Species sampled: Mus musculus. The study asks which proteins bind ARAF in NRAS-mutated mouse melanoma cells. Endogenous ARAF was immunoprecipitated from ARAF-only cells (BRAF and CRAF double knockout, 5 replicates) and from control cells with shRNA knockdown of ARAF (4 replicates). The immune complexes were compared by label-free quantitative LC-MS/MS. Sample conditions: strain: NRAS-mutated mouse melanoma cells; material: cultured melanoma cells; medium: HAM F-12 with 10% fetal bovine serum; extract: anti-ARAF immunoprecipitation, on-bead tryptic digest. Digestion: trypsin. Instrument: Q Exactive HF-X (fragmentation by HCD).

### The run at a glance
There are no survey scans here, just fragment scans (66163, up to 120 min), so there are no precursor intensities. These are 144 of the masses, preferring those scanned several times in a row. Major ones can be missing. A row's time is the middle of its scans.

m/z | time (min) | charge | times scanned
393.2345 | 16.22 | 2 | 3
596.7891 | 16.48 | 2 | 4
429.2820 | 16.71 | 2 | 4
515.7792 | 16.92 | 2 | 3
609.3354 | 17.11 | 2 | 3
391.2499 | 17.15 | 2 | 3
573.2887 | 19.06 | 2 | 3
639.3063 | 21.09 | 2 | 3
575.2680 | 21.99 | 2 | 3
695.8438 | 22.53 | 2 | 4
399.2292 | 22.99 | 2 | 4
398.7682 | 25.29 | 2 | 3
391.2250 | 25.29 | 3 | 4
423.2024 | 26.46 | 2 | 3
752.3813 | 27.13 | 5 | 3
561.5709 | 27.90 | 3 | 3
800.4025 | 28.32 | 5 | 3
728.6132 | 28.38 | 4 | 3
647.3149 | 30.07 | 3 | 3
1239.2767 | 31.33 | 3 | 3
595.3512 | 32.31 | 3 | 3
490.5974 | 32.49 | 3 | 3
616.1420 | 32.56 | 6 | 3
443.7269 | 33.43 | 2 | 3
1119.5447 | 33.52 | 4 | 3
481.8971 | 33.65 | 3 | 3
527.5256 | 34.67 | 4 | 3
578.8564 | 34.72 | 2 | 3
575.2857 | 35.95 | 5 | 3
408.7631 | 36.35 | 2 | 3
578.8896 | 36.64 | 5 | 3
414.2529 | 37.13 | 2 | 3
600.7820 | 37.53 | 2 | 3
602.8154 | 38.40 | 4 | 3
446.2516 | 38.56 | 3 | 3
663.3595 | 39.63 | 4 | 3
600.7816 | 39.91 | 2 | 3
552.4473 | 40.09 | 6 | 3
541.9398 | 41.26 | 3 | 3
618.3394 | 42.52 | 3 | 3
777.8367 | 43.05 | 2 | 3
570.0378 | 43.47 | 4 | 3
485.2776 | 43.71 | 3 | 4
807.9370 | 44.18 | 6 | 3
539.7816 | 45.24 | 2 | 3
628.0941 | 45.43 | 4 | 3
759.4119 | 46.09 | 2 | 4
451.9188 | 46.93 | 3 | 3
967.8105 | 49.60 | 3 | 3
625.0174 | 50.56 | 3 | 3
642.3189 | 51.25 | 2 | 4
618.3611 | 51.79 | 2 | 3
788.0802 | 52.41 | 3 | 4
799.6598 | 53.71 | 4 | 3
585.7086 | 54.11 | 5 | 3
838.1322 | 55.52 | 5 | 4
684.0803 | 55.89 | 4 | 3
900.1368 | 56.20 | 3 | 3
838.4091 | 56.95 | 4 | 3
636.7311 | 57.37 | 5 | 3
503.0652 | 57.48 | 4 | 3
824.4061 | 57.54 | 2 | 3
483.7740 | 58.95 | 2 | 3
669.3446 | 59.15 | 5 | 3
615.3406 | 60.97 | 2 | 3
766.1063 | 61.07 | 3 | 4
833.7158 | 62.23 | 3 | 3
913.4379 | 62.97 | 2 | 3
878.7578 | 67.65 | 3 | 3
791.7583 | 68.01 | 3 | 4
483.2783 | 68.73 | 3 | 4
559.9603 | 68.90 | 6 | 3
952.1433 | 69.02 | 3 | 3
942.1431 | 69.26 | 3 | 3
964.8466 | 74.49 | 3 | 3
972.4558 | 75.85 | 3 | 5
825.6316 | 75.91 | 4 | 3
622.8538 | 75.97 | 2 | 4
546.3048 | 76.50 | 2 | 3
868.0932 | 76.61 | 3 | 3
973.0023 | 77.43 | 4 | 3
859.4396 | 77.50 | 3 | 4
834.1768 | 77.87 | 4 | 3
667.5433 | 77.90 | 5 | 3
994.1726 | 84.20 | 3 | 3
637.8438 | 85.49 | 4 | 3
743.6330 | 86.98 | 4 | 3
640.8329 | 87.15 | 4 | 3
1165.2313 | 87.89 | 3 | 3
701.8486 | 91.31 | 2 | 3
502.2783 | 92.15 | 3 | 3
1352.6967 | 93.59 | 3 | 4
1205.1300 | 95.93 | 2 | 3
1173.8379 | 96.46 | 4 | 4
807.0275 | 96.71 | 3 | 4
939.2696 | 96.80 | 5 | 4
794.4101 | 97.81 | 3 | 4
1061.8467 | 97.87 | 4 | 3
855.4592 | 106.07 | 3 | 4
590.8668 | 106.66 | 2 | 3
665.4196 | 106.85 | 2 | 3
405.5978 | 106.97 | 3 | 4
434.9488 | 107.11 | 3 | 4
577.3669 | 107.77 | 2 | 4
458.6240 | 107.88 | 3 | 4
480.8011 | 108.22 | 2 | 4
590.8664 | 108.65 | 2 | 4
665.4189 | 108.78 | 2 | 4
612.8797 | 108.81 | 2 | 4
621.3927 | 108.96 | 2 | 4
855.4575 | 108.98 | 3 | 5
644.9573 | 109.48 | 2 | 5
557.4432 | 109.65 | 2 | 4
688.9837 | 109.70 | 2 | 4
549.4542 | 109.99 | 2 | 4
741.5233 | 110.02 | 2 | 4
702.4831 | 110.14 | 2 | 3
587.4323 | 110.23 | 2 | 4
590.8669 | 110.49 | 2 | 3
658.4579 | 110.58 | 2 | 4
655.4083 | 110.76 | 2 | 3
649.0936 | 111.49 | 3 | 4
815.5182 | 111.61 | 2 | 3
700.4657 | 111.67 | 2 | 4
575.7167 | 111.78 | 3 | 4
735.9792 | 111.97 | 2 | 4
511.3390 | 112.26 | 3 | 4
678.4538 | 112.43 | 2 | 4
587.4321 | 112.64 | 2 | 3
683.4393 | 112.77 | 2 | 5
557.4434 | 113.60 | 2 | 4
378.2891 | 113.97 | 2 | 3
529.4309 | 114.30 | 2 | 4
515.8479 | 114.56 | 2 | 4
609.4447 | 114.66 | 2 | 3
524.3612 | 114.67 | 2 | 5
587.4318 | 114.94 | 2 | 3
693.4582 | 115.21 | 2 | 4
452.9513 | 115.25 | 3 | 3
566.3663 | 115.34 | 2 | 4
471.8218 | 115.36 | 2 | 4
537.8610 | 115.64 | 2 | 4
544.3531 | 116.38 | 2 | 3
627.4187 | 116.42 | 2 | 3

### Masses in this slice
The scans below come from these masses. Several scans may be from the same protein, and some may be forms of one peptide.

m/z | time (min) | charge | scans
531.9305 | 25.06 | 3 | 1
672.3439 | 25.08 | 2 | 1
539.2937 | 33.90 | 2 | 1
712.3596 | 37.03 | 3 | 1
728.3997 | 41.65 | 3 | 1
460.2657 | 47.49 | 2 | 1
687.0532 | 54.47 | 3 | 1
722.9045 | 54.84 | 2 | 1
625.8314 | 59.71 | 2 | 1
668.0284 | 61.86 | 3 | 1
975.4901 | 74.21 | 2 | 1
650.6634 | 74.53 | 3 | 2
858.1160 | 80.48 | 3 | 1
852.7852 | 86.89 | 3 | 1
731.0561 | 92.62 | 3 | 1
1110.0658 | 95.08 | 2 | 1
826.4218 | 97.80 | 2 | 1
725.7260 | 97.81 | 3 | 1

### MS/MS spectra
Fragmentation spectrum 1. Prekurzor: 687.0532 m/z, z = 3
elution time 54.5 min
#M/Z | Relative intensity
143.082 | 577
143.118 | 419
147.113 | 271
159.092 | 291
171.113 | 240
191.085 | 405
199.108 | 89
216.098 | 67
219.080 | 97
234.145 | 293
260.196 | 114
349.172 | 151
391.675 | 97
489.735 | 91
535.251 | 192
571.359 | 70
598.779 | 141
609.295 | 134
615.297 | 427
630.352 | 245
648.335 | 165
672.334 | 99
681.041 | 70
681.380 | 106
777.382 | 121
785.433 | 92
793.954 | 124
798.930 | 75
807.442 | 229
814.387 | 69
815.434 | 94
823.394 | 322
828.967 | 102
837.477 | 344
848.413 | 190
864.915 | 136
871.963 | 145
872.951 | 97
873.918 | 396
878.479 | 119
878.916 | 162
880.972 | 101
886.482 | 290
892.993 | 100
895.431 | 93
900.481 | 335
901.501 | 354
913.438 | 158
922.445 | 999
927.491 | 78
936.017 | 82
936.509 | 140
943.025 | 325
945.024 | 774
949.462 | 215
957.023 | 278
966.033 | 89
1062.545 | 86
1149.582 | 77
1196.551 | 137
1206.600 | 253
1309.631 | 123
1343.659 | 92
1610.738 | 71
Assigned peaks: 143.118 -> a(2); 147.113 -> y(1); 159.092 -> Imm-W; 171.113 -> b(2); 260.196 -> y(2); 630.352 -> y(16)^3; 681.380 -> prec-NH3^3; 793.954 -> y(13)^2; 798.930 -> b(15)-NH3^2; 807.442 -> b(15)^2; 828.967 -> y(14)-NH3^2; 837.477 -> y(14)^2; 892.993 -> y(15)-NH3^2; 900.481 -> b(16)^2; 901.501 -> y(15)^2; 936.017 -> y(16)-H2O^2; 936.509 -> y(16)-NH3^2; 945.024 -> y(16)^2; 957.023 -> b(17)^2
Sequences that fit:
1) GLSQSALPYRRSVPTWLK (confidence 0.90)
Protein: Small ribosomal subunit protein uS15 (Rps13, P62301)
Likely also present: SMPTSQSHGSLTAELWDSK (3+, m/z 687.99): 219.080 -> b(2); 234.145 -> y(2); 349.172 -> y(3); 535.251 -> y(4); 648.335 -> y(5); 777.382 -> y(6); 848.413 -> y(7); 949.462 -> y(8); 1062.545 -> y(9); 1149.582 -> y(10); 1206.600 -> y(11); 1343.659 -> y(12)

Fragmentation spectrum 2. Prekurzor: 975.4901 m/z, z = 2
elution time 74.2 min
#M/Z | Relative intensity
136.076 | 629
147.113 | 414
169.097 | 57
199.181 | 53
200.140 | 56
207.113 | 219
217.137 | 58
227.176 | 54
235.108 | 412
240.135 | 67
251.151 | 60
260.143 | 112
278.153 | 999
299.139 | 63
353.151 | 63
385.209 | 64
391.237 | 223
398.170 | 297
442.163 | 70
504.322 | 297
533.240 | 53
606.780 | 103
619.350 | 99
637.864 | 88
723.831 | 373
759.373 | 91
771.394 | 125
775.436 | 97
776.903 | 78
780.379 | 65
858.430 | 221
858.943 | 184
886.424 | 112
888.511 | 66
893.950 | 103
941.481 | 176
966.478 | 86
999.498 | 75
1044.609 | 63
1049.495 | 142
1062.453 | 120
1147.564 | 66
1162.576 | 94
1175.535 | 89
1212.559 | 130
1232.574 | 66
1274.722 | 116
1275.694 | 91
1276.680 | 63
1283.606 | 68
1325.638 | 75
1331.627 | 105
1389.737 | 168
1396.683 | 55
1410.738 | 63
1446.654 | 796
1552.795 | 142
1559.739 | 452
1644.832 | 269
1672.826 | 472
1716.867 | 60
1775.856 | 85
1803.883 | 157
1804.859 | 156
Assigned peaks: 136.076 -> Imm-Y; 147.113 -> y(1); 199.181 -> int LI-CO; 207.113 -> a(2); 227.176 -> int LI; 235.108 -> b(2); 260.143 -> y(2)-H2O; 278.153 -> y(2); 385.209 -> int IGVD; 391.237 -> y(3); 398.170 -> b(3); 442.163 -> int YYD; 504.322 -> y(4); 619.350 -> y(5); 637.864 -> y(11)^2; 723.831 -> b(12)^2; 775.436 -> y(7); 776.903 -> y(13)^2; 780.379 -> b(13)^2; 858.430 -> y(14)^2; 888.511 -> y(8); 893.950 -> y(15)^2; 966.478 -> prec-H2O^2; 1044.609 -> y(9); 1062.453 -> b(8); 1175.535 -> b(9); 1232.574 -> b(10); 1274.722 -> y(11); 1331.627 -> b(11); 1389.737 -> y(12); 1446.654 -> b(12); 1552.795 -> y(13); 1559.739 -> b(13); 1644.832 -> a(14); 1672.826 -> b(14); 1803.883 -> b(15)
Sequences that fit:
1) YAYYDTERIGVDLIMK (confidence 0.99)
Protein: Eukaryotic translation initiation factor 3 subunit F (Eif3f, Q9DCH4)

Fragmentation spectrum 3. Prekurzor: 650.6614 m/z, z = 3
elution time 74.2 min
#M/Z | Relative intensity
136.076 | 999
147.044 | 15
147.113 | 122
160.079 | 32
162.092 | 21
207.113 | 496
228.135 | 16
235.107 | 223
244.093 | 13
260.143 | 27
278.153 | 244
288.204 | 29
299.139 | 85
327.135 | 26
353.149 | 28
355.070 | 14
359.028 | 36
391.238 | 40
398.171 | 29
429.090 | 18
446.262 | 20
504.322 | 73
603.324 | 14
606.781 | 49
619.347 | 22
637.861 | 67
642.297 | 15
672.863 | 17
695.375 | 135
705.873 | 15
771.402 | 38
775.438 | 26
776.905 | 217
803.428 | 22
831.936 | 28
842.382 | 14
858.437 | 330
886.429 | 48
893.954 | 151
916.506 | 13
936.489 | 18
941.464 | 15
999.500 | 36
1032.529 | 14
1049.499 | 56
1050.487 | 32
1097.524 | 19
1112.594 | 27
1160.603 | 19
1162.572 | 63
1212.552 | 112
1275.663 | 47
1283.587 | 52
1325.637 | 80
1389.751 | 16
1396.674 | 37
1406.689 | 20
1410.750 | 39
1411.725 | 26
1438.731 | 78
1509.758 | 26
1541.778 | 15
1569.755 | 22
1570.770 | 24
The same neutral mass as scan 2, in a different charge state and at about the same time. Shared peaks include scan 2's y(4), y(5), y(7), y(11)^2, y(12), y(13)^2, y(14)^2 and y(15)^2.
Assigned peaks: 136.076 -> Imm-Y; 147.113 -> y(1); 207.113 -> a(2); 235.107 -> b(2); 260.143 -> y(2)-H2O; 278.153 -> y(2); 299.139 -> int YY-CO; 327.135 -> int YY; 391.238 -> y(3); 398.171 -> b(3); 504.322 -> y(4); 619.347 -> y(5); 637.861 -> y(11)^2; 695.375 -> y(12)^2; 775.438 -> y(7); 776.905 -> y(13)^2; 858.437 -> y(14)^2; 893.954 -> y(15)^2; 1389.751 -> y(12)
Sequences that fit:
1) YAYYDTERIGVDLIMK (confidence 0.99)
Protein: Eukaryotic translation initiation factor 3 subunit F (Eif3f, Q9DCH4)

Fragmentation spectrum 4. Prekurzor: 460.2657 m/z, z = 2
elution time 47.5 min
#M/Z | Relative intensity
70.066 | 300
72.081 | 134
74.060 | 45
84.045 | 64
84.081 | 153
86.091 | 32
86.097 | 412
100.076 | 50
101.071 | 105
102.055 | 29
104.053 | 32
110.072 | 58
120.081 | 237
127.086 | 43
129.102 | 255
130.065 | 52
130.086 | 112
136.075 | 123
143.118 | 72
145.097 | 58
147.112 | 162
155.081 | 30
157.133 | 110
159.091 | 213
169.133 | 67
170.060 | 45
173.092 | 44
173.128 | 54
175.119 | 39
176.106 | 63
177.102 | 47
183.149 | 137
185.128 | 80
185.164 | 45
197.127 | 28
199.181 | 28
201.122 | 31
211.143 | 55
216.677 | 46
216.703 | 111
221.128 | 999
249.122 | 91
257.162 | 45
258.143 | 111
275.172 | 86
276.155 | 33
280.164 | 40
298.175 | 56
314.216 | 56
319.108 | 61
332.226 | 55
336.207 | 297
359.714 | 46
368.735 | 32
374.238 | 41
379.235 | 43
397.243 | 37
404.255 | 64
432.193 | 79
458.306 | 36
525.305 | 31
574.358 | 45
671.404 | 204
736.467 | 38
Assigned peaks: no ion series assigned
Sequences that fit: no confident match

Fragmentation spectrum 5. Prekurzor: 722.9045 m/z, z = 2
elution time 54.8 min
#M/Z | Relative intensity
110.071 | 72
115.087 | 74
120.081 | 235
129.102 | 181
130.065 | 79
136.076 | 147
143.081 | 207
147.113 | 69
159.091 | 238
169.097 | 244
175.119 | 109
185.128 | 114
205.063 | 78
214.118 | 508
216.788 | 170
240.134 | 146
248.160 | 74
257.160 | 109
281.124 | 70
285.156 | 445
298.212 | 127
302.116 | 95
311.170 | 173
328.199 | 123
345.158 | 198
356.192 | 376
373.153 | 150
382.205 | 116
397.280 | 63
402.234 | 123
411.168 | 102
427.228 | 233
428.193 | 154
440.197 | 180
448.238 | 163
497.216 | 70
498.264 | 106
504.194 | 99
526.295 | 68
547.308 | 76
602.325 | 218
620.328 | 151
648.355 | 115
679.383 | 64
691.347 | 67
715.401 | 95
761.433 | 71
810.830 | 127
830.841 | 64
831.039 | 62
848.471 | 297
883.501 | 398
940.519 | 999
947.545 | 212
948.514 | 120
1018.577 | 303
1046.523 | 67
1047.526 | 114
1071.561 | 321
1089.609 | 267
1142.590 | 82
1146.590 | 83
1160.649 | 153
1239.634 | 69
Assigned peaks: 115.087 -> a(2); 129.102 -> y(1)-H2O; 143.081 -> b(2); 147.113 -> y(1); 214.118 -> b(3); 248.160 -> y(2); 257.160 -> a(4); 285.156 -> b(4); 328.199 -> a(5); 356.192 -> b(5); 427.228 -> b(6); 448.238 -> y(4); 498.264 -> b(7); 547.308 -> y(5); 648.355 -> y(6); 761.433 -> y(7); 848.471 -> y(8); 947.545 -> y(9); 1018.577 -> y(10); 1089.609 -> y(11); 1160.649 -> y(12)
Sequences that fit:
1) AAAAAAAVSLTVAETK (confidence 0.99)
Protein: Agenet-like domain-containing protein (Fxr2, Q3TA75)
Likely also present: M(+15.99)GPAMGPALGAGIER (2+, m/z 722.36): 175.119 -> y(1); 205.063 -> b(2); 302.116 -> b(3); 373.153 -> b(4); 504.194 -> b(5); 602.325 -> y(6); 883.501 -> y(9); 940.519 -> y(10); 1071.561 -> y(11); 1142.590 -> y(12)

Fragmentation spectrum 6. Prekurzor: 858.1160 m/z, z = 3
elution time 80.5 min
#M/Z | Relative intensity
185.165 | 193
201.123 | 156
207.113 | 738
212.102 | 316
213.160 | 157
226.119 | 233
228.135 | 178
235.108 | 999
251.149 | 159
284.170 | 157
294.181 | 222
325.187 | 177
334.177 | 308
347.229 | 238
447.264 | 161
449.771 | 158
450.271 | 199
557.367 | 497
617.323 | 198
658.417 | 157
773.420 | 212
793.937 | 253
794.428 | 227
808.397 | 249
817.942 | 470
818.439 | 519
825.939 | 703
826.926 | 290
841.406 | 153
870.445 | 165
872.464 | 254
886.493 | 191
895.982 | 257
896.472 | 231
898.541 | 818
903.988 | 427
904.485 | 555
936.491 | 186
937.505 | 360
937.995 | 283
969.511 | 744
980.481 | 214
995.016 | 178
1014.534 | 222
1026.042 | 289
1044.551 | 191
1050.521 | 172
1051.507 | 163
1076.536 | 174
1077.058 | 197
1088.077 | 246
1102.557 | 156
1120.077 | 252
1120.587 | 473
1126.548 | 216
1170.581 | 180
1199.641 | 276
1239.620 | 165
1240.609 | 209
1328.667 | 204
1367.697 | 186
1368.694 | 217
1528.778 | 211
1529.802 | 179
Assigned peaks: 207.113 -> a(2); 235.108 -> b(2); 334.177 -> b(3); 347.229 -> y(3); 557.367 -> y(5); 617.323 -> b(6)-H2O; 658.417 -> y(6); 793.937 -> y(15)-CH4SO^2; 825.939 -> y(15)^2; 903.988 -> y(17)^2; 904.485 -> y(17)^2 13C; 937.505 -> y(18)-CH4SO^2; 969.511 -> y(18)^2; 1026.042 -> y(19)^2; 1076.536 -> b(11); 1120.077 -> y(21)^2; 1120.587 -> y(21)^2 13C
Sequences that fit:
1) AYVSTLMGVPGRTMGVM(+15.99)FTPLTVK (confidence 0.55)
2) AYVSTLMGVPGRTM(+15.99)GVMFTPLTVK (confidence 0.30)
Protein: Eukaryotic translation initiation factor 3 subunit F (Eif3f, Q9DCH4)

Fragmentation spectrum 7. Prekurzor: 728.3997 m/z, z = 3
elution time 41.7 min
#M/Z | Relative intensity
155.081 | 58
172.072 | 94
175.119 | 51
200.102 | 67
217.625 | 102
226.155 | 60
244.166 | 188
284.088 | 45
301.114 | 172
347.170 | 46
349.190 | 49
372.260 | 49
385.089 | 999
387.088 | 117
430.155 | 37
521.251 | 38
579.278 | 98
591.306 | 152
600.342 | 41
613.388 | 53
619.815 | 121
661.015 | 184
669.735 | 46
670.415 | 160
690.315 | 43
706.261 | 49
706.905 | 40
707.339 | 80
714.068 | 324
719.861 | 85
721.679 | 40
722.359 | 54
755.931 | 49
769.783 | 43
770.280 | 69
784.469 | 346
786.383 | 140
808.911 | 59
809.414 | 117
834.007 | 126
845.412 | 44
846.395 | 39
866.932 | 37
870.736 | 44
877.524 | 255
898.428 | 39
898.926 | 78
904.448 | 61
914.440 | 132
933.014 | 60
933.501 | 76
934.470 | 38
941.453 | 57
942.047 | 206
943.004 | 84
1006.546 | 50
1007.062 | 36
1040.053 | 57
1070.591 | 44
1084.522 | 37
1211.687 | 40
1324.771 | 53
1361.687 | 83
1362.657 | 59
Assigned peaks: 172.072 -> b(2); 226.155 -> y(2)-H2O; 244.166 -> y(2); 284.088 -> b(3)-NH3; 301.114 -> b(3); 372.260 -> y(3); 430.155 -> b(4); 613.388 -> y(10)^2; 670.415 -> y(11)^2; 784.469 -> y(13)^2; 834.007 -> y(14)^2; 877.524 -> y(15)^2; 942.047 -> y(16)^2; 1006.546 -> y(17)^2
Sequences that fit:
1) NGEESVIDNPYLRPVKKPK (confidence 0.99)
Protein: Transcription initiation factor TFIID subunit 8 (Taf8, Q9EQH4)

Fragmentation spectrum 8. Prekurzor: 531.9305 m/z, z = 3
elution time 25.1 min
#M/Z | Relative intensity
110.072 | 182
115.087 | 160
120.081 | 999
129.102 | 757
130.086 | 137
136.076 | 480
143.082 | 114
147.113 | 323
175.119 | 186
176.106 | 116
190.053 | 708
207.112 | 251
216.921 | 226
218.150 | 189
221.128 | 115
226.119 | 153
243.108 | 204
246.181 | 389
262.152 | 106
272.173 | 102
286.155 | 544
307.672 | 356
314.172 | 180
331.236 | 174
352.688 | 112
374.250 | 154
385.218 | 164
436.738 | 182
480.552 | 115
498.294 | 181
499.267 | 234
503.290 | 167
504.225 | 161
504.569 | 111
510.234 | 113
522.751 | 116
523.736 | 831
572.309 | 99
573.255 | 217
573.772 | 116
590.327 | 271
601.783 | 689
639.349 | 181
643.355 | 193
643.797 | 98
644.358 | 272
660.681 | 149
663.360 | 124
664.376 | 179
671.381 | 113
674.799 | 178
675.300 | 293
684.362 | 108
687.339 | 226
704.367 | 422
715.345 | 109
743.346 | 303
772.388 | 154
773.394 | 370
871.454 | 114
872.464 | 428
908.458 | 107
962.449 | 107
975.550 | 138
Assigned peaks: 110.072 -> Imm-H; 120.081 -> Imm-F; 129.102 -> y(1)-H2O; 130.086 -> y(1)-NH3; 136.076 -> Imm-Y; 147.113 -> y(1); 352.688 -> y(6)^2; 374.250 -> y(3); 503.290 -> y(4); 572.309 -> y(5)-H2O; 590.327 -> y(5); 687.339 -> y(6)-NH3; 704.367 -> y(6); 743.346 -> b(8); 908.458 -> y(8)
Sequences that fit:
1) YSHGAGLGFNSEARK (confidence 0.99)
Protein: Lysine-rich nucleolar protein 1 (Knop1, Q9Z2Q2)

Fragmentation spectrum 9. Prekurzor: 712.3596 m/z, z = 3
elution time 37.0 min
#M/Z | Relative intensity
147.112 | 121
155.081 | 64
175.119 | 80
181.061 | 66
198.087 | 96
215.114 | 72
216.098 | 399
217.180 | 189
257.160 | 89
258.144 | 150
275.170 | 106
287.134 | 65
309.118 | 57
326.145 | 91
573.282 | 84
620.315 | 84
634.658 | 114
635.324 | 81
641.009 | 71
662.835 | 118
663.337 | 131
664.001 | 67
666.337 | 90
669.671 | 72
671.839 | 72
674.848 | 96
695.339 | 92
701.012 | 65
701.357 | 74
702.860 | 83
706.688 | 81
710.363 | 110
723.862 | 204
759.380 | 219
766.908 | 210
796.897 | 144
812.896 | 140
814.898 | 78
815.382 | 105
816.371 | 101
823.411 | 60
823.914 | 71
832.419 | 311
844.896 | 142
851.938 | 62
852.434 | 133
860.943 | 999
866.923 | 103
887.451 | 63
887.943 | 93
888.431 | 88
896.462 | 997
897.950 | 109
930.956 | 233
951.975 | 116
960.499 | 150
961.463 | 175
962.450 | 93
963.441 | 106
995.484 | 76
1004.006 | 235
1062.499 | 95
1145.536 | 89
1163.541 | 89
Assigned peaks: 147.112 -> y(1); 155.081 -> int PG; 198.087 -> b(3)-H2O; 216.098 -> b(3); 257.160 -> y(2)-H2O; 258.144 -> y(2)-NH3; 275.170 -> y(2); 287.134 -> int ASQ; 326.145 -> b(4)-H2O; 666.337 -> y(5); 669.671 -> y(18)^3; 674.848 -> y(11)^2; 701.357 -> y(12)-H2O^2; 706.688 -> prec-NH3^3; 710.363 -> y(12)^2; 766.908 -> y(13)^2; 823.411 -> y(14)-H2O^2; 823.914 -> y(14)-NH3^2; 832.419 -> y(14)^2; 851.938 -> y(15)-H2O^2; 852.434 -> y(15)-NH3^2; 860.943 -> y(15)^2; 887.451 -> y(16)-H2O^2; 887.943 -> y(16)-NH3^2; 896.462 -> y(16)^2; 930.956 -> b(18)^2; 951.975 -> y(17)-NH3^2; 960.499 -> y(17)^2; 995.484 -> y(18)-NH3^2; 1004.006 -> y(18)^2
Sequences that fit:
1) GASQAGMLAPGTRRDIYDQK (confidence 0.99)
Protein: Calponin-3 (Cnn3, Q9DAW9)

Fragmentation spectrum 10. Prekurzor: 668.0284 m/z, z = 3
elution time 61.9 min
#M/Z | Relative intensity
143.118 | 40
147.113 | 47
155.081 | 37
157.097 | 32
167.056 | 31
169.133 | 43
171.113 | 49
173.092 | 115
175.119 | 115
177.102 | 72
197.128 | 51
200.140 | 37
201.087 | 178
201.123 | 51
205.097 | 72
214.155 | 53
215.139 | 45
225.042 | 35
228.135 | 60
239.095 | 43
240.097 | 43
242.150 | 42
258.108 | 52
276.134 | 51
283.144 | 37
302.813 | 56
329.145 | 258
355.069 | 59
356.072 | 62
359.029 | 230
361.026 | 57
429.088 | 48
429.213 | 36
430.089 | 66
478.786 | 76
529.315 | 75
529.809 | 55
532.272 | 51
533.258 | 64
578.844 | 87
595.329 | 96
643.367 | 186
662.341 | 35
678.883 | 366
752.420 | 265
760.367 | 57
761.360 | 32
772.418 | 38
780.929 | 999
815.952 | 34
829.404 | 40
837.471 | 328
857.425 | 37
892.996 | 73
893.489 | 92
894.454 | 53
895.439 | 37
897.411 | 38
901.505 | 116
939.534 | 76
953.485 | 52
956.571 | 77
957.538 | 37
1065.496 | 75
Assigned peaks: 143.118 -> int LG-CO; 169.133 -> int PV-CO; 171.113 -> int LG; 173.092 -> a(2); 175.119 -> y(1); 177.102 -> int GF-CO; 197.128 -> int PV; 201.087 -> b(2); 201.123 -> int VT; 205.097 -> int GF; 214.155 -> int QL-CO; 240.097 -> int EQ-H2O; 242.150 -> int QL; 258.108 -> int EQ; 276.134 -> int GFA; 329.145 -> b(3); 478.786 -> y(9)^2; 529.315 -> y(10)^2; 578.844 -> y(11)^2; 643.367 -> y(12)^2; 678.883 -> y(13)^2; 752.420 -> y(14)^2; 772.418 -> y(15)-NH3^2; 780.929 -> y(15)^2; 837.471 -> y(16)^2; 892.996 -> y(17)-NH3^2; 901.505 -> y(17)^2; 939.534 -> y(9)-NH3; 956.571 -> y(9)
Sequences that fit:
1) AEQLGFAEVTPVTGASLRR (confidence 0.99)
Protein: Double-stranded RNA-specific adenosine deaminase (Adar, Q99MU3)

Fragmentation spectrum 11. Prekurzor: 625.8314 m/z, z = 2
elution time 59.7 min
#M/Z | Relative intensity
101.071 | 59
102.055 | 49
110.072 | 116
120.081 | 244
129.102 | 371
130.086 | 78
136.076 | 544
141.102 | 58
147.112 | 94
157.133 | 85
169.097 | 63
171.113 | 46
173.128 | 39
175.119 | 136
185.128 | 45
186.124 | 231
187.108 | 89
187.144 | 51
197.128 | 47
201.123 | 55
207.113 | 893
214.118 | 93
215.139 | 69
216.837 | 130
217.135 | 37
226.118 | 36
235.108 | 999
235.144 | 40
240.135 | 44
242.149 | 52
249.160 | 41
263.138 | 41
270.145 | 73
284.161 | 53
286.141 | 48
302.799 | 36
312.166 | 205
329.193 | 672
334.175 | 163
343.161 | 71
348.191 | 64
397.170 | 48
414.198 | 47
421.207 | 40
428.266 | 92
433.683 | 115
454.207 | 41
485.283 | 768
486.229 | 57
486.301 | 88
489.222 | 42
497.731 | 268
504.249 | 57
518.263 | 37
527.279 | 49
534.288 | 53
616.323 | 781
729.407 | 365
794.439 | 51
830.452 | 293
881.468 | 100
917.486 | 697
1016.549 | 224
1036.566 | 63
Assigned peaks: 136.076 -> Imm-Y; 169.097 -> int VS-H2O; 175.119 -> y(1); 187.108 -> int VS; 187.144 -> int TL-CO; 197.128 -> int VP; 207.113 -> a(2); 215.139 -> int TL; 235.108 -> b(2); 235.144 -> int YV-CO; 263.138 -> int YV; 312.166 -> y(3)-NH3; 329.193 -> y(3); 334.175 -> b(3); 421.207 -> b(4); 485.283 -> y(5); 504.249 -> b(5)-H2O; 616.323 -> y(6); 729.407 -> y(7); 830.452 -> y(8); 917.486 -> y(9); 1016.549 -> y(10)
Sequences that fit:
1) AYVSTLMGVPGR (confidence 0.99)
Protein: Eukaryotic translation initiation factor 3 subunit F (Eif3f, Q9DCH4)

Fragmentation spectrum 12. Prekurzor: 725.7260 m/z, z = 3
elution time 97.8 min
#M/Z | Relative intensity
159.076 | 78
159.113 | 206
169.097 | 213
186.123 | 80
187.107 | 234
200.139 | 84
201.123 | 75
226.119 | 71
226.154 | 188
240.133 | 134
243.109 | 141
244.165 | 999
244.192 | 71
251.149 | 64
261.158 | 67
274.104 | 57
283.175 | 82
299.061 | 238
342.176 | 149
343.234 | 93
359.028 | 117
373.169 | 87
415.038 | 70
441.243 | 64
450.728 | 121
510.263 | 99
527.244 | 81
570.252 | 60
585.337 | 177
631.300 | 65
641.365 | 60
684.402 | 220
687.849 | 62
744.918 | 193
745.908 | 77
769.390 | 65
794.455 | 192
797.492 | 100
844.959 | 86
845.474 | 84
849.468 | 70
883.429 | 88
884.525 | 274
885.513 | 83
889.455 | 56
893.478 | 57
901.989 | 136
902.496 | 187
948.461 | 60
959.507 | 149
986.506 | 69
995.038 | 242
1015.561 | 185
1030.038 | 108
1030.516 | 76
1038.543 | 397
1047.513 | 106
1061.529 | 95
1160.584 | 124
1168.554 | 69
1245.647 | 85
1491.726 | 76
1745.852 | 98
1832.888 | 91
Assigned peaks: 159.076 -> int SA; 159.113 -> a(2); 169.097 -> b(2)-H2O; 187.107 -> b(2); 201.123 -> int TV; 226.154 -> y(2)-H2O; 240.133 -> b(3)-H2O; 243.109 -> int NQ; 244.165 -> y(2); 261.158 -> int FL; 274.104 -> int SAD; 342.176 -> int VNQ; 343.234 -> y(3); 373.169 -> b(4); 441.243 -> int VNQV; 450.728 -> b(9)^2; 570.252 -> b(6)-H2O; 585.337 -> y(5); 684.402 -> y(6); 744.918 -> y(13)^2; 794.455 -> y(14)^2; 797.492 -> y(7); 883.429 -> b(9)-NH3; 884.525 -> y(8); 893.478 -> y(16)-NH3^2; 901.989 -> y(16)^2; 902.496 -> y(16)^2 13C; 959.507 -> y(17)^2; 986.506 -> y(18)-NH3^2; 995.038 -> y(18)^2; 1015.561 -> y(9); 1030.038 -> y(19)-NH3^2; 1038.543 -> y(19)^2; 1047.513 -> b(10); 1160.584 -> b(11)
Sequences that fit:
1) VSADNTVGRFLMSLVNQVPK (confidence 0.99)
Protein: Eukaryotic translation initiation factor 3 subunit F (Eif3f, Q9DCH4)

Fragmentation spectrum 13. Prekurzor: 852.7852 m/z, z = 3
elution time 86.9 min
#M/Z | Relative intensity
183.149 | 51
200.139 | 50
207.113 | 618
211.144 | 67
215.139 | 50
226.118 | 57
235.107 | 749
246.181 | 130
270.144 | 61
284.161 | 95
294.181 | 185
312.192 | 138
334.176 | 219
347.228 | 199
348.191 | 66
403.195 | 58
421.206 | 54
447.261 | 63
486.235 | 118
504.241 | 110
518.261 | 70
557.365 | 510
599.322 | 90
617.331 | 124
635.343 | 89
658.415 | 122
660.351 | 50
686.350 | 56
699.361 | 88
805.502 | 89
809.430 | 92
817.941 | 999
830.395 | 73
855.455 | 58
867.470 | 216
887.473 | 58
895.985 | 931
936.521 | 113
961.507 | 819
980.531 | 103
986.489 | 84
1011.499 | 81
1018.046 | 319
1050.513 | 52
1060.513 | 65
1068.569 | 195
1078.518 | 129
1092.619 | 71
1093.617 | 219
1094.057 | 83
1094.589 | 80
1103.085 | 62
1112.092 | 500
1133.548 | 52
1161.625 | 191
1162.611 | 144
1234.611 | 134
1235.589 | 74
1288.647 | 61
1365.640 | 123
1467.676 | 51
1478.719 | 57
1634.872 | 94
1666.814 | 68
Against scan 11, the neutral mass is about 1305.69 Da heavier. The peaks in common include that scan's b(2), b(3) and b(4). Moved by the same mass: that scan's y(3) to 1634.872 (y(15) here).
Assigned peaks: 183.149 -> int PL-CO; 207.113 -> a(2); 211.144 -> int PL; 215.139 -> int TL; 235.107 -> b(2); 246.181 -> y(2); 294.181 -> int TPL-H2O; 312.192 -> int TPL; 334.176 -> b(3); 347.228 -> y(3); 403.195 -> b(4)-H2O; 421.206 -> b(4); 504.241 -> b(5)-H2O; 557.365 -> y(5); 617.331 -> b(6)-H2O; 635.343 -> b(6); 658.415 -> y(6); 809.430 -> y(15)-NH3^2; 817.941 -> y(15)^2; 867.470 -> y(16)^2; 887.473 -> y(17)-NH3^2; 895.985 -> y(17)^2; 936.521 -> y(8); 961.507 -> y(18)^2; 1018.046 -> y(19)^2; 1068.569 -> y(20)^2; 1092.619 -> y(10); 1103.085 -> y(21)-H2O^2; 1112.092 -> y(21)^2; 1161.625 -> y(22)^2; 1634.872 -> y(15)
Sequences that fit:
1) AYVSTLMGVPGRTMGVMFTPLTVK (confidence 0.99)
Protein: Eukaryotic translation initiation factor 3 subunit F (Eif3f, Q9DCH4)

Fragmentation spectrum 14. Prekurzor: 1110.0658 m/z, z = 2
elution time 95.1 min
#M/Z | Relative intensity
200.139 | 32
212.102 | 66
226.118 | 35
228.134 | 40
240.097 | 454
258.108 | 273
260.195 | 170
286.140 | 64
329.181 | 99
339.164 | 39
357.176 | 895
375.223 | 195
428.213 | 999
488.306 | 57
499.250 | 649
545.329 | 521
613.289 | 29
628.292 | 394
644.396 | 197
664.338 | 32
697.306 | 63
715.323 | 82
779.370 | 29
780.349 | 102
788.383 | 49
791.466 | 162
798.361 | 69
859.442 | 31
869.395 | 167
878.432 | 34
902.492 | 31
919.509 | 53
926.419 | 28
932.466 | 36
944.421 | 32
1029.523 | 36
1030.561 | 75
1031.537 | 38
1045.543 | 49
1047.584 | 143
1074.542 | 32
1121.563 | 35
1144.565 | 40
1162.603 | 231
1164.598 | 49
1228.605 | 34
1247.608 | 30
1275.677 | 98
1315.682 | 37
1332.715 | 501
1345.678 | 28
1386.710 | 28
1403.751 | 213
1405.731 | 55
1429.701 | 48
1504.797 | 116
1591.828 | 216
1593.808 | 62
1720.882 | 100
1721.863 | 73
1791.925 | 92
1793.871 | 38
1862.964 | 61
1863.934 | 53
Assigned peaks: 200.139 -> int QV-CO; 228.134 -> int QV; 240.097 -> b(2)-H2O; 258.108 -> b(2); 260.195 -> y(2); 286.140 -> int GLD; 329.181 -> a(3); 339.164 -> b(3)-H2O; 357.176 -> b(3); 375.223 -> y(3); 428.213 -> b(4); 488.306 -> y(4); 499.250 -> b(5); 545.329 -> y(5); 628.292 -> b(6); 644.396 -> y(6); 697.306 -> b(7)-H2O; 715.323 -> b(7); 791.466 -> y(7); 798.361 -> b(8)-H2O; 869.395 -> b(9)-H2O; 902.492 -> y(8)-NH3; 926.419 -> b(10)-H2O; 944.421 -> b(10); 1030.561 -> y(9)-NH3; 1045.543 -> y(20)^2; 1047.584 -> y(9); 1162.603 -> y(10); 1315.682 -> y(12)-NH3; 1332.715 -> y(12); 1386.710 -> y(13)-NH3; 1403.751 -> y(13); 1504.797 -> y(14); 1591.828 -> y(15); 1720.882 -> y(16); 1791.925 -> y(17)
Sequences that fit:
1) (+42.01)-SQVAAESTAGLDQQFVGLDLK (confidence 0.99)
Protein: ATP-dependent RNA helicase DDX3Y (Ddx3y, Q62095)

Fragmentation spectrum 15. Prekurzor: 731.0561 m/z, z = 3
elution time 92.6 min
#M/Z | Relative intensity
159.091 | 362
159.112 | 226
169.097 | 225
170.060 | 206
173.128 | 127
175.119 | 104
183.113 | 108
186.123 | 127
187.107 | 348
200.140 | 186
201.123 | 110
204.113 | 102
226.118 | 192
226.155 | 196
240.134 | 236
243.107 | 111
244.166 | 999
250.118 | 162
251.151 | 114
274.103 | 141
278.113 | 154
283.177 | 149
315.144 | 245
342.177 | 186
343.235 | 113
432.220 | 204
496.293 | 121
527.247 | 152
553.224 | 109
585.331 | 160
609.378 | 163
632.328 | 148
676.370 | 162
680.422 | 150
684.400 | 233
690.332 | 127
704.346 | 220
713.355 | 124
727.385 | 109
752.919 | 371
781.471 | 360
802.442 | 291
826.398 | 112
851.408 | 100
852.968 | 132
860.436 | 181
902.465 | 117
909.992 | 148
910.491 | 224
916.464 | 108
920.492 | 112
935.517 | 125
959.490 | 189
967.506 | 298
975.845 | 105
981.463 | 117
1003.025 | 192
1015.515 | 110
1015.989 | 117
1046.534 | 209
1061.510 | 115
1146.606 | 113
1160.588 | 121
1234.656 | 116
Compared with scan 12, this peptide measures about 15.99 Da heavier. The peaks in common include that scan's b(2), b(11), y(2), y(3), y(5) and y(6). Moved by the same mass, divided by the ion's charge: that scan's y(13)^2 to 752.919, y(14)^2 to 802.442, y(16)^2 to 909.992, y(17)^2 to 967.506, y(18)^2 to 1003.025.
Assigned peaks: 159.112 -> a(2); 169.097 -> b(2)-H2O; 187.107 -> b(2); 226.155 -> y(2)-H2O; 240.134 -> b(3)-H2O; 244.166 -> y(2); 274.103 -> int SAD; 342.177 -> int VNQ; 343.235 -> y(3); 585.331 -> y(5); 684.400 -> y(6); 752.919 -> y(13)^2; 802.442 -> y(14)^2; 852.968 -> y(15)^2; 909.992 -> y(16)^2; 910.491 -> y(16)^2 13C; 916.464 -> b(17)-NH3^2; 967.506 -> y(17)^2; 1003.025 -> y(18)^2; 1046.534 -> y(19)^2; 1160.588 -> b(11)
Sequences that fit:
1) VSADNTVGRFLM(+15.99)SLVNQVPK (confidence 0.99)
Protein: Eukaryotic translation initiation factor 3 subunit F (Eif3f, Q9DCH4)

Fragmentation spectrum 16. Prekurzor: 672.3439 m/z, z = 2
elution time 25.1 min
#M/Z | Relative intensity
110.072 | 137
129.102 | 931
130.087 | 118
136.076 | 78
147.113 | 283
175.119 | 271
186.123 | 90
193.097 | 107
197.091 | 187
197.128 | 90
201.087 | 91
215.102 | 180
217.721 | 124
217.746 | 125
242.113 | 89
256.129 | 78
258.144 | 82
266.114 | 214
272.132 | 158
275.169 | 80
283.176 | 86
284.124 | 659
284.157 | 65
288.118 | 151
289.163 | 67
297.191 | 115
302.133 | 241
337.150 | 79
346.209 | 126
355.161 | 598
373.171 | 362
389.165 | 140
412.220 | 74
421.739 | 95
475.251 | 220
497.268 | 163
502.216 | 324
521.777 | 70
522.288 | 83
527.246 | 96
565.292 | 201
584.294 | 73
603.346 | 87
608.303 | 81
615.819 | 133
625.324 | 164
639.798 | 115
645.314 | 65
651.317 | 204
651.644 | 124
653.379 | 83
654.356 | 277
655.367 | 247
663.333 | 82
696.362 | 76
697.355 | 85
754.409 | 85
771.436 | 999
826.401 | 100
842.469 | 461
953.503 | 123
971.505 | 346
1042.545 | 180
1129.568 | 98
Assigned peaks: 129.102 -> y(1)-H2O; 130.087 -> y(1)-NH3; 147.113 -> y(1); 197.091 -> b(2)-H2O; 201.087 -> int AE; 215.102 -> b(2); 258.144 -> y(2)-NH3; 275.169 -> y(2); 284.124 -> b(3)-H2O; 288.118 -> int SAE; 297.191 -> int PAK; 302.133 -> b(3); 346.209 -> y(3); 355.161 -> b(4)-H2O; 373.171 -> b(4); 389.165 -> int TSAE; 421.739 -> y(8)^2; 475.251 -> y(4); 497.268 -> int PAKEA; 502.216 -> b(5); 521.777 -> y(10)^2; 565.292 -> y(11)^2; 603.346 -> y(5); 615.819 -> y(12)^2; 663.333 -> prec-H2O^2; 754.409 -> y(7)-NH3; 771.436 -> y(7); 842.469 -> y(8); 953.503 -> y(9)-H2O; 971.505 -> y(9); 1042.545 -> y(10); 1129.568 -> y(11)
Sequences that fit:
1) (+42.01)-ATSAEAPAKEAQK (confidence 0.99)
Protein: KRR1 small subunit processome component homolog (Krr1, Q8BGA5)

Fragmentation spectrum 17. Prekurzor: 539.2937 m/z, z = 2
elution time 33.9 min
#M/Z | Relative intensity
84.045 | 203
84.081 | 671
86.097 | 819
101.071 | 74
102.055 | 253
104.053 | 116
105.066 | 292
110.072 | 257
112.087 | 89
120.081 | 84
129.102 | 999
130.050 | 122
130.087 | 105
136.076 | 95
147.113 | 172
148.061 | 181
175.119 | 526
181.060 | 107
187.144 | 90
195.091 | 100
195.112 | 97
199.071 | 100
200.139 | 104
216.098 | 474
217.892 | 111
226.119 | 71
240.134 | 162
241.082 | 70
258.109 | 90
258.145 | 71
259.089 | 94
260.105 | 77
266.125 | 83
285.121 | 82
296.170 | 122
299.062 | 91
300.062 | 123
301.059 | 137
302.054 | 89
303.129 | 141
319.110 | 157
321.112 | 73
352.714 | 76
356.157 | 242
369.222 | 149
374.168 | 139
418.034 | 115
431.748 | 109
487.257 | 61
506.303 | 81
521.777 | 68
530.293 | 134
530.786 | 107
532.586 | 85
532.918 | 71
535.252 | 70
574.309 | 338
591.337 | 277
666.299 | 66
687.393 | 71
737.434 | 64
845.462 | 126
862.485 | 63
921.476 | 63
Assigned peaks: 84.045 -> Imm-Q-NH3; 86.097 -> Imm-L/I; 101.071 -> Imm-Q; 112.087 -> Imm-R-NH3; 136.076 -> Imm-Y; 175.119 -> y(1); 199.071 -> b(2)-NH3; 216.098 -> b(2); 285.121 -> b(3)-H2O; 296.170 -> y(4)^2; 303.129 -> b(3); 352.714 -> y(5)^2; 356.157 -> b(4)-H2O; 374.168 -> b(4); 431.748 -> y(7)^2; 487.257 -> b(5); 530.293 -> prec-H2O^2; 530.786 -> prec-NH3^2; 574.309 -> y(4)-NH3; 591.337 -> y(4); 687.393 -> y(5)-NH3; 845.462 -> y(7)-NH3; 862.485 -> y(7)
Sequences that fit:
1) SQSALPYRR (confidence 0.98)
Protein: Small ribosomal subunit protein uS15 (Rps13, P62301)

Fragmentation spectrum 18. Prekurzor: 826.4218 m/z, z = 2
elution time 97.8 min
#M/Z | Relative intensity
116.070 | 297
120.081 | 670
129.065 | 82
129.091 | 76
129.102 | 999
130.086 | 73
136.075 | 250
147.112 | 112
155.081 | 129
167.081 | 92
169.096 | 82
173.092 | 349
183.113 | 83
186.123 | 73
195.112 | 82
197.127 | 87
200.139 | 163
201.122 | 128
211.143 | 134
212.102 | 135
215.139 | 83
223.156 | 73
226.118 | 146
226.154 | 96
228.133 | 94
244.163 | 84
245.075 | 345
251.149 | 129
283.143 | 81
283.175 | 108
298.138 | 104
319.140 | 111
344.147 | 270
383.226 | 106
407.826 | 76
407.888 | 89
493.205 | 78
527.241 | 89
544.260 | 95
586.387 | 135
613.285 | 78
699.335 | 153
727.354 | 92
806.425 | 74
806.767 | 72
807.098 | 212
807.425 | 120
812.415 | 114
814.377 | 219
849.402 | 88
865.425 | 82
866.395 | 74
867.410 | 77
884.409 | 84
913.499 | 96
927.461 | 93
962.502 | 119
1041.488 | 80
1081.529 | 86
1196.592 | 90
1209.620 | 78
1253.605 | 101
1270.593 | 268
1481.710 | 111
Assigned peaks: no ion series assigned
Sequences that fit: not identified

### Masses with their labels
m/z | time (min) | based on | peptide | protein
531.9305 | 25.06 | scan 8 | YSHGAGLGFNSEARK | Knop1
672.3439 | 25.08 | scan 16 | (+42.01)-ATSAEAPAKEAQK | Krr1
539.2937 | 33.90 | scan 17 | SQSALPYRR | Rps13
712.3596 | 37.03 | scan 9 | GASQAGMLAPGTRRDIYDQK | Cnn3
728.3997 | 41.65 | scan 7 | NGEESVIDNPYLRPVKKPK | Taf8
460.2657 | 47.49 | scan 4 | unknown | -
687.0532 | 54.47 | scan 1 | GLSQSALPYRRSVPTWLK | Rps13
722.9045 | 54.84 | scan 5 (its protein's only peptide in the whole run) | AAAAAAAVSLTVAETK | Fxr2 (rests on one peptide)
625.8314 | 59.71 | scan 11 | AYVSTLMGVPGR | Eif3f
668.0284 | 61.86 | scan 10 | AEQLGFAEVTPVTGASLRR | Adar
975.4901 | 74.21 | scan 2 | YAYYDTERIGVDLIMK | Eif3f
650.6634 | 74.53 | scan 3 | YAYYDTERIGVDLIMK | Eif3f
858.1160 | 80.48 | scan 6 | AYVSTLMGVPGRTMGVM(+15.99)FTPLTVK (site uncertain) | Eif3f
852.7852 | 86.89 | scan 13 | AYVSTLMGVPGRTMGVMFTPLTVK | Eif3f
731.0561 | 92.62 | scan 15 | VSADNTVGRFLM(+15.99)SLVNQVPK | Eif3f
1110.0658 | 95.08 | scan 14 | (+42.01)-SQVAAESTAGLDQQFVGLDLK | Ddx3y
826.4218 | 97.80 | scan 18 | unknown | -
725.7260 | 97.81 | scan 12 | VSADNTVGRFLMSLVNQVPK | Eif3f

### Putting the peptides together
- Scans 1 and 17: 2 peptides of Small ribosomal subunit protein uS15 (Rps13, P62301). These scans cover residues 10-27 of its 151 residues.
- Scans 2, 3, 6, 11, 12, 13 and 15: 4 peptides of Eukaryotic translation initiation factor 3 subunit F (Eif3f, Q9DCH4). These scans cover residues 219-258 and 302-321 of its 361 residues.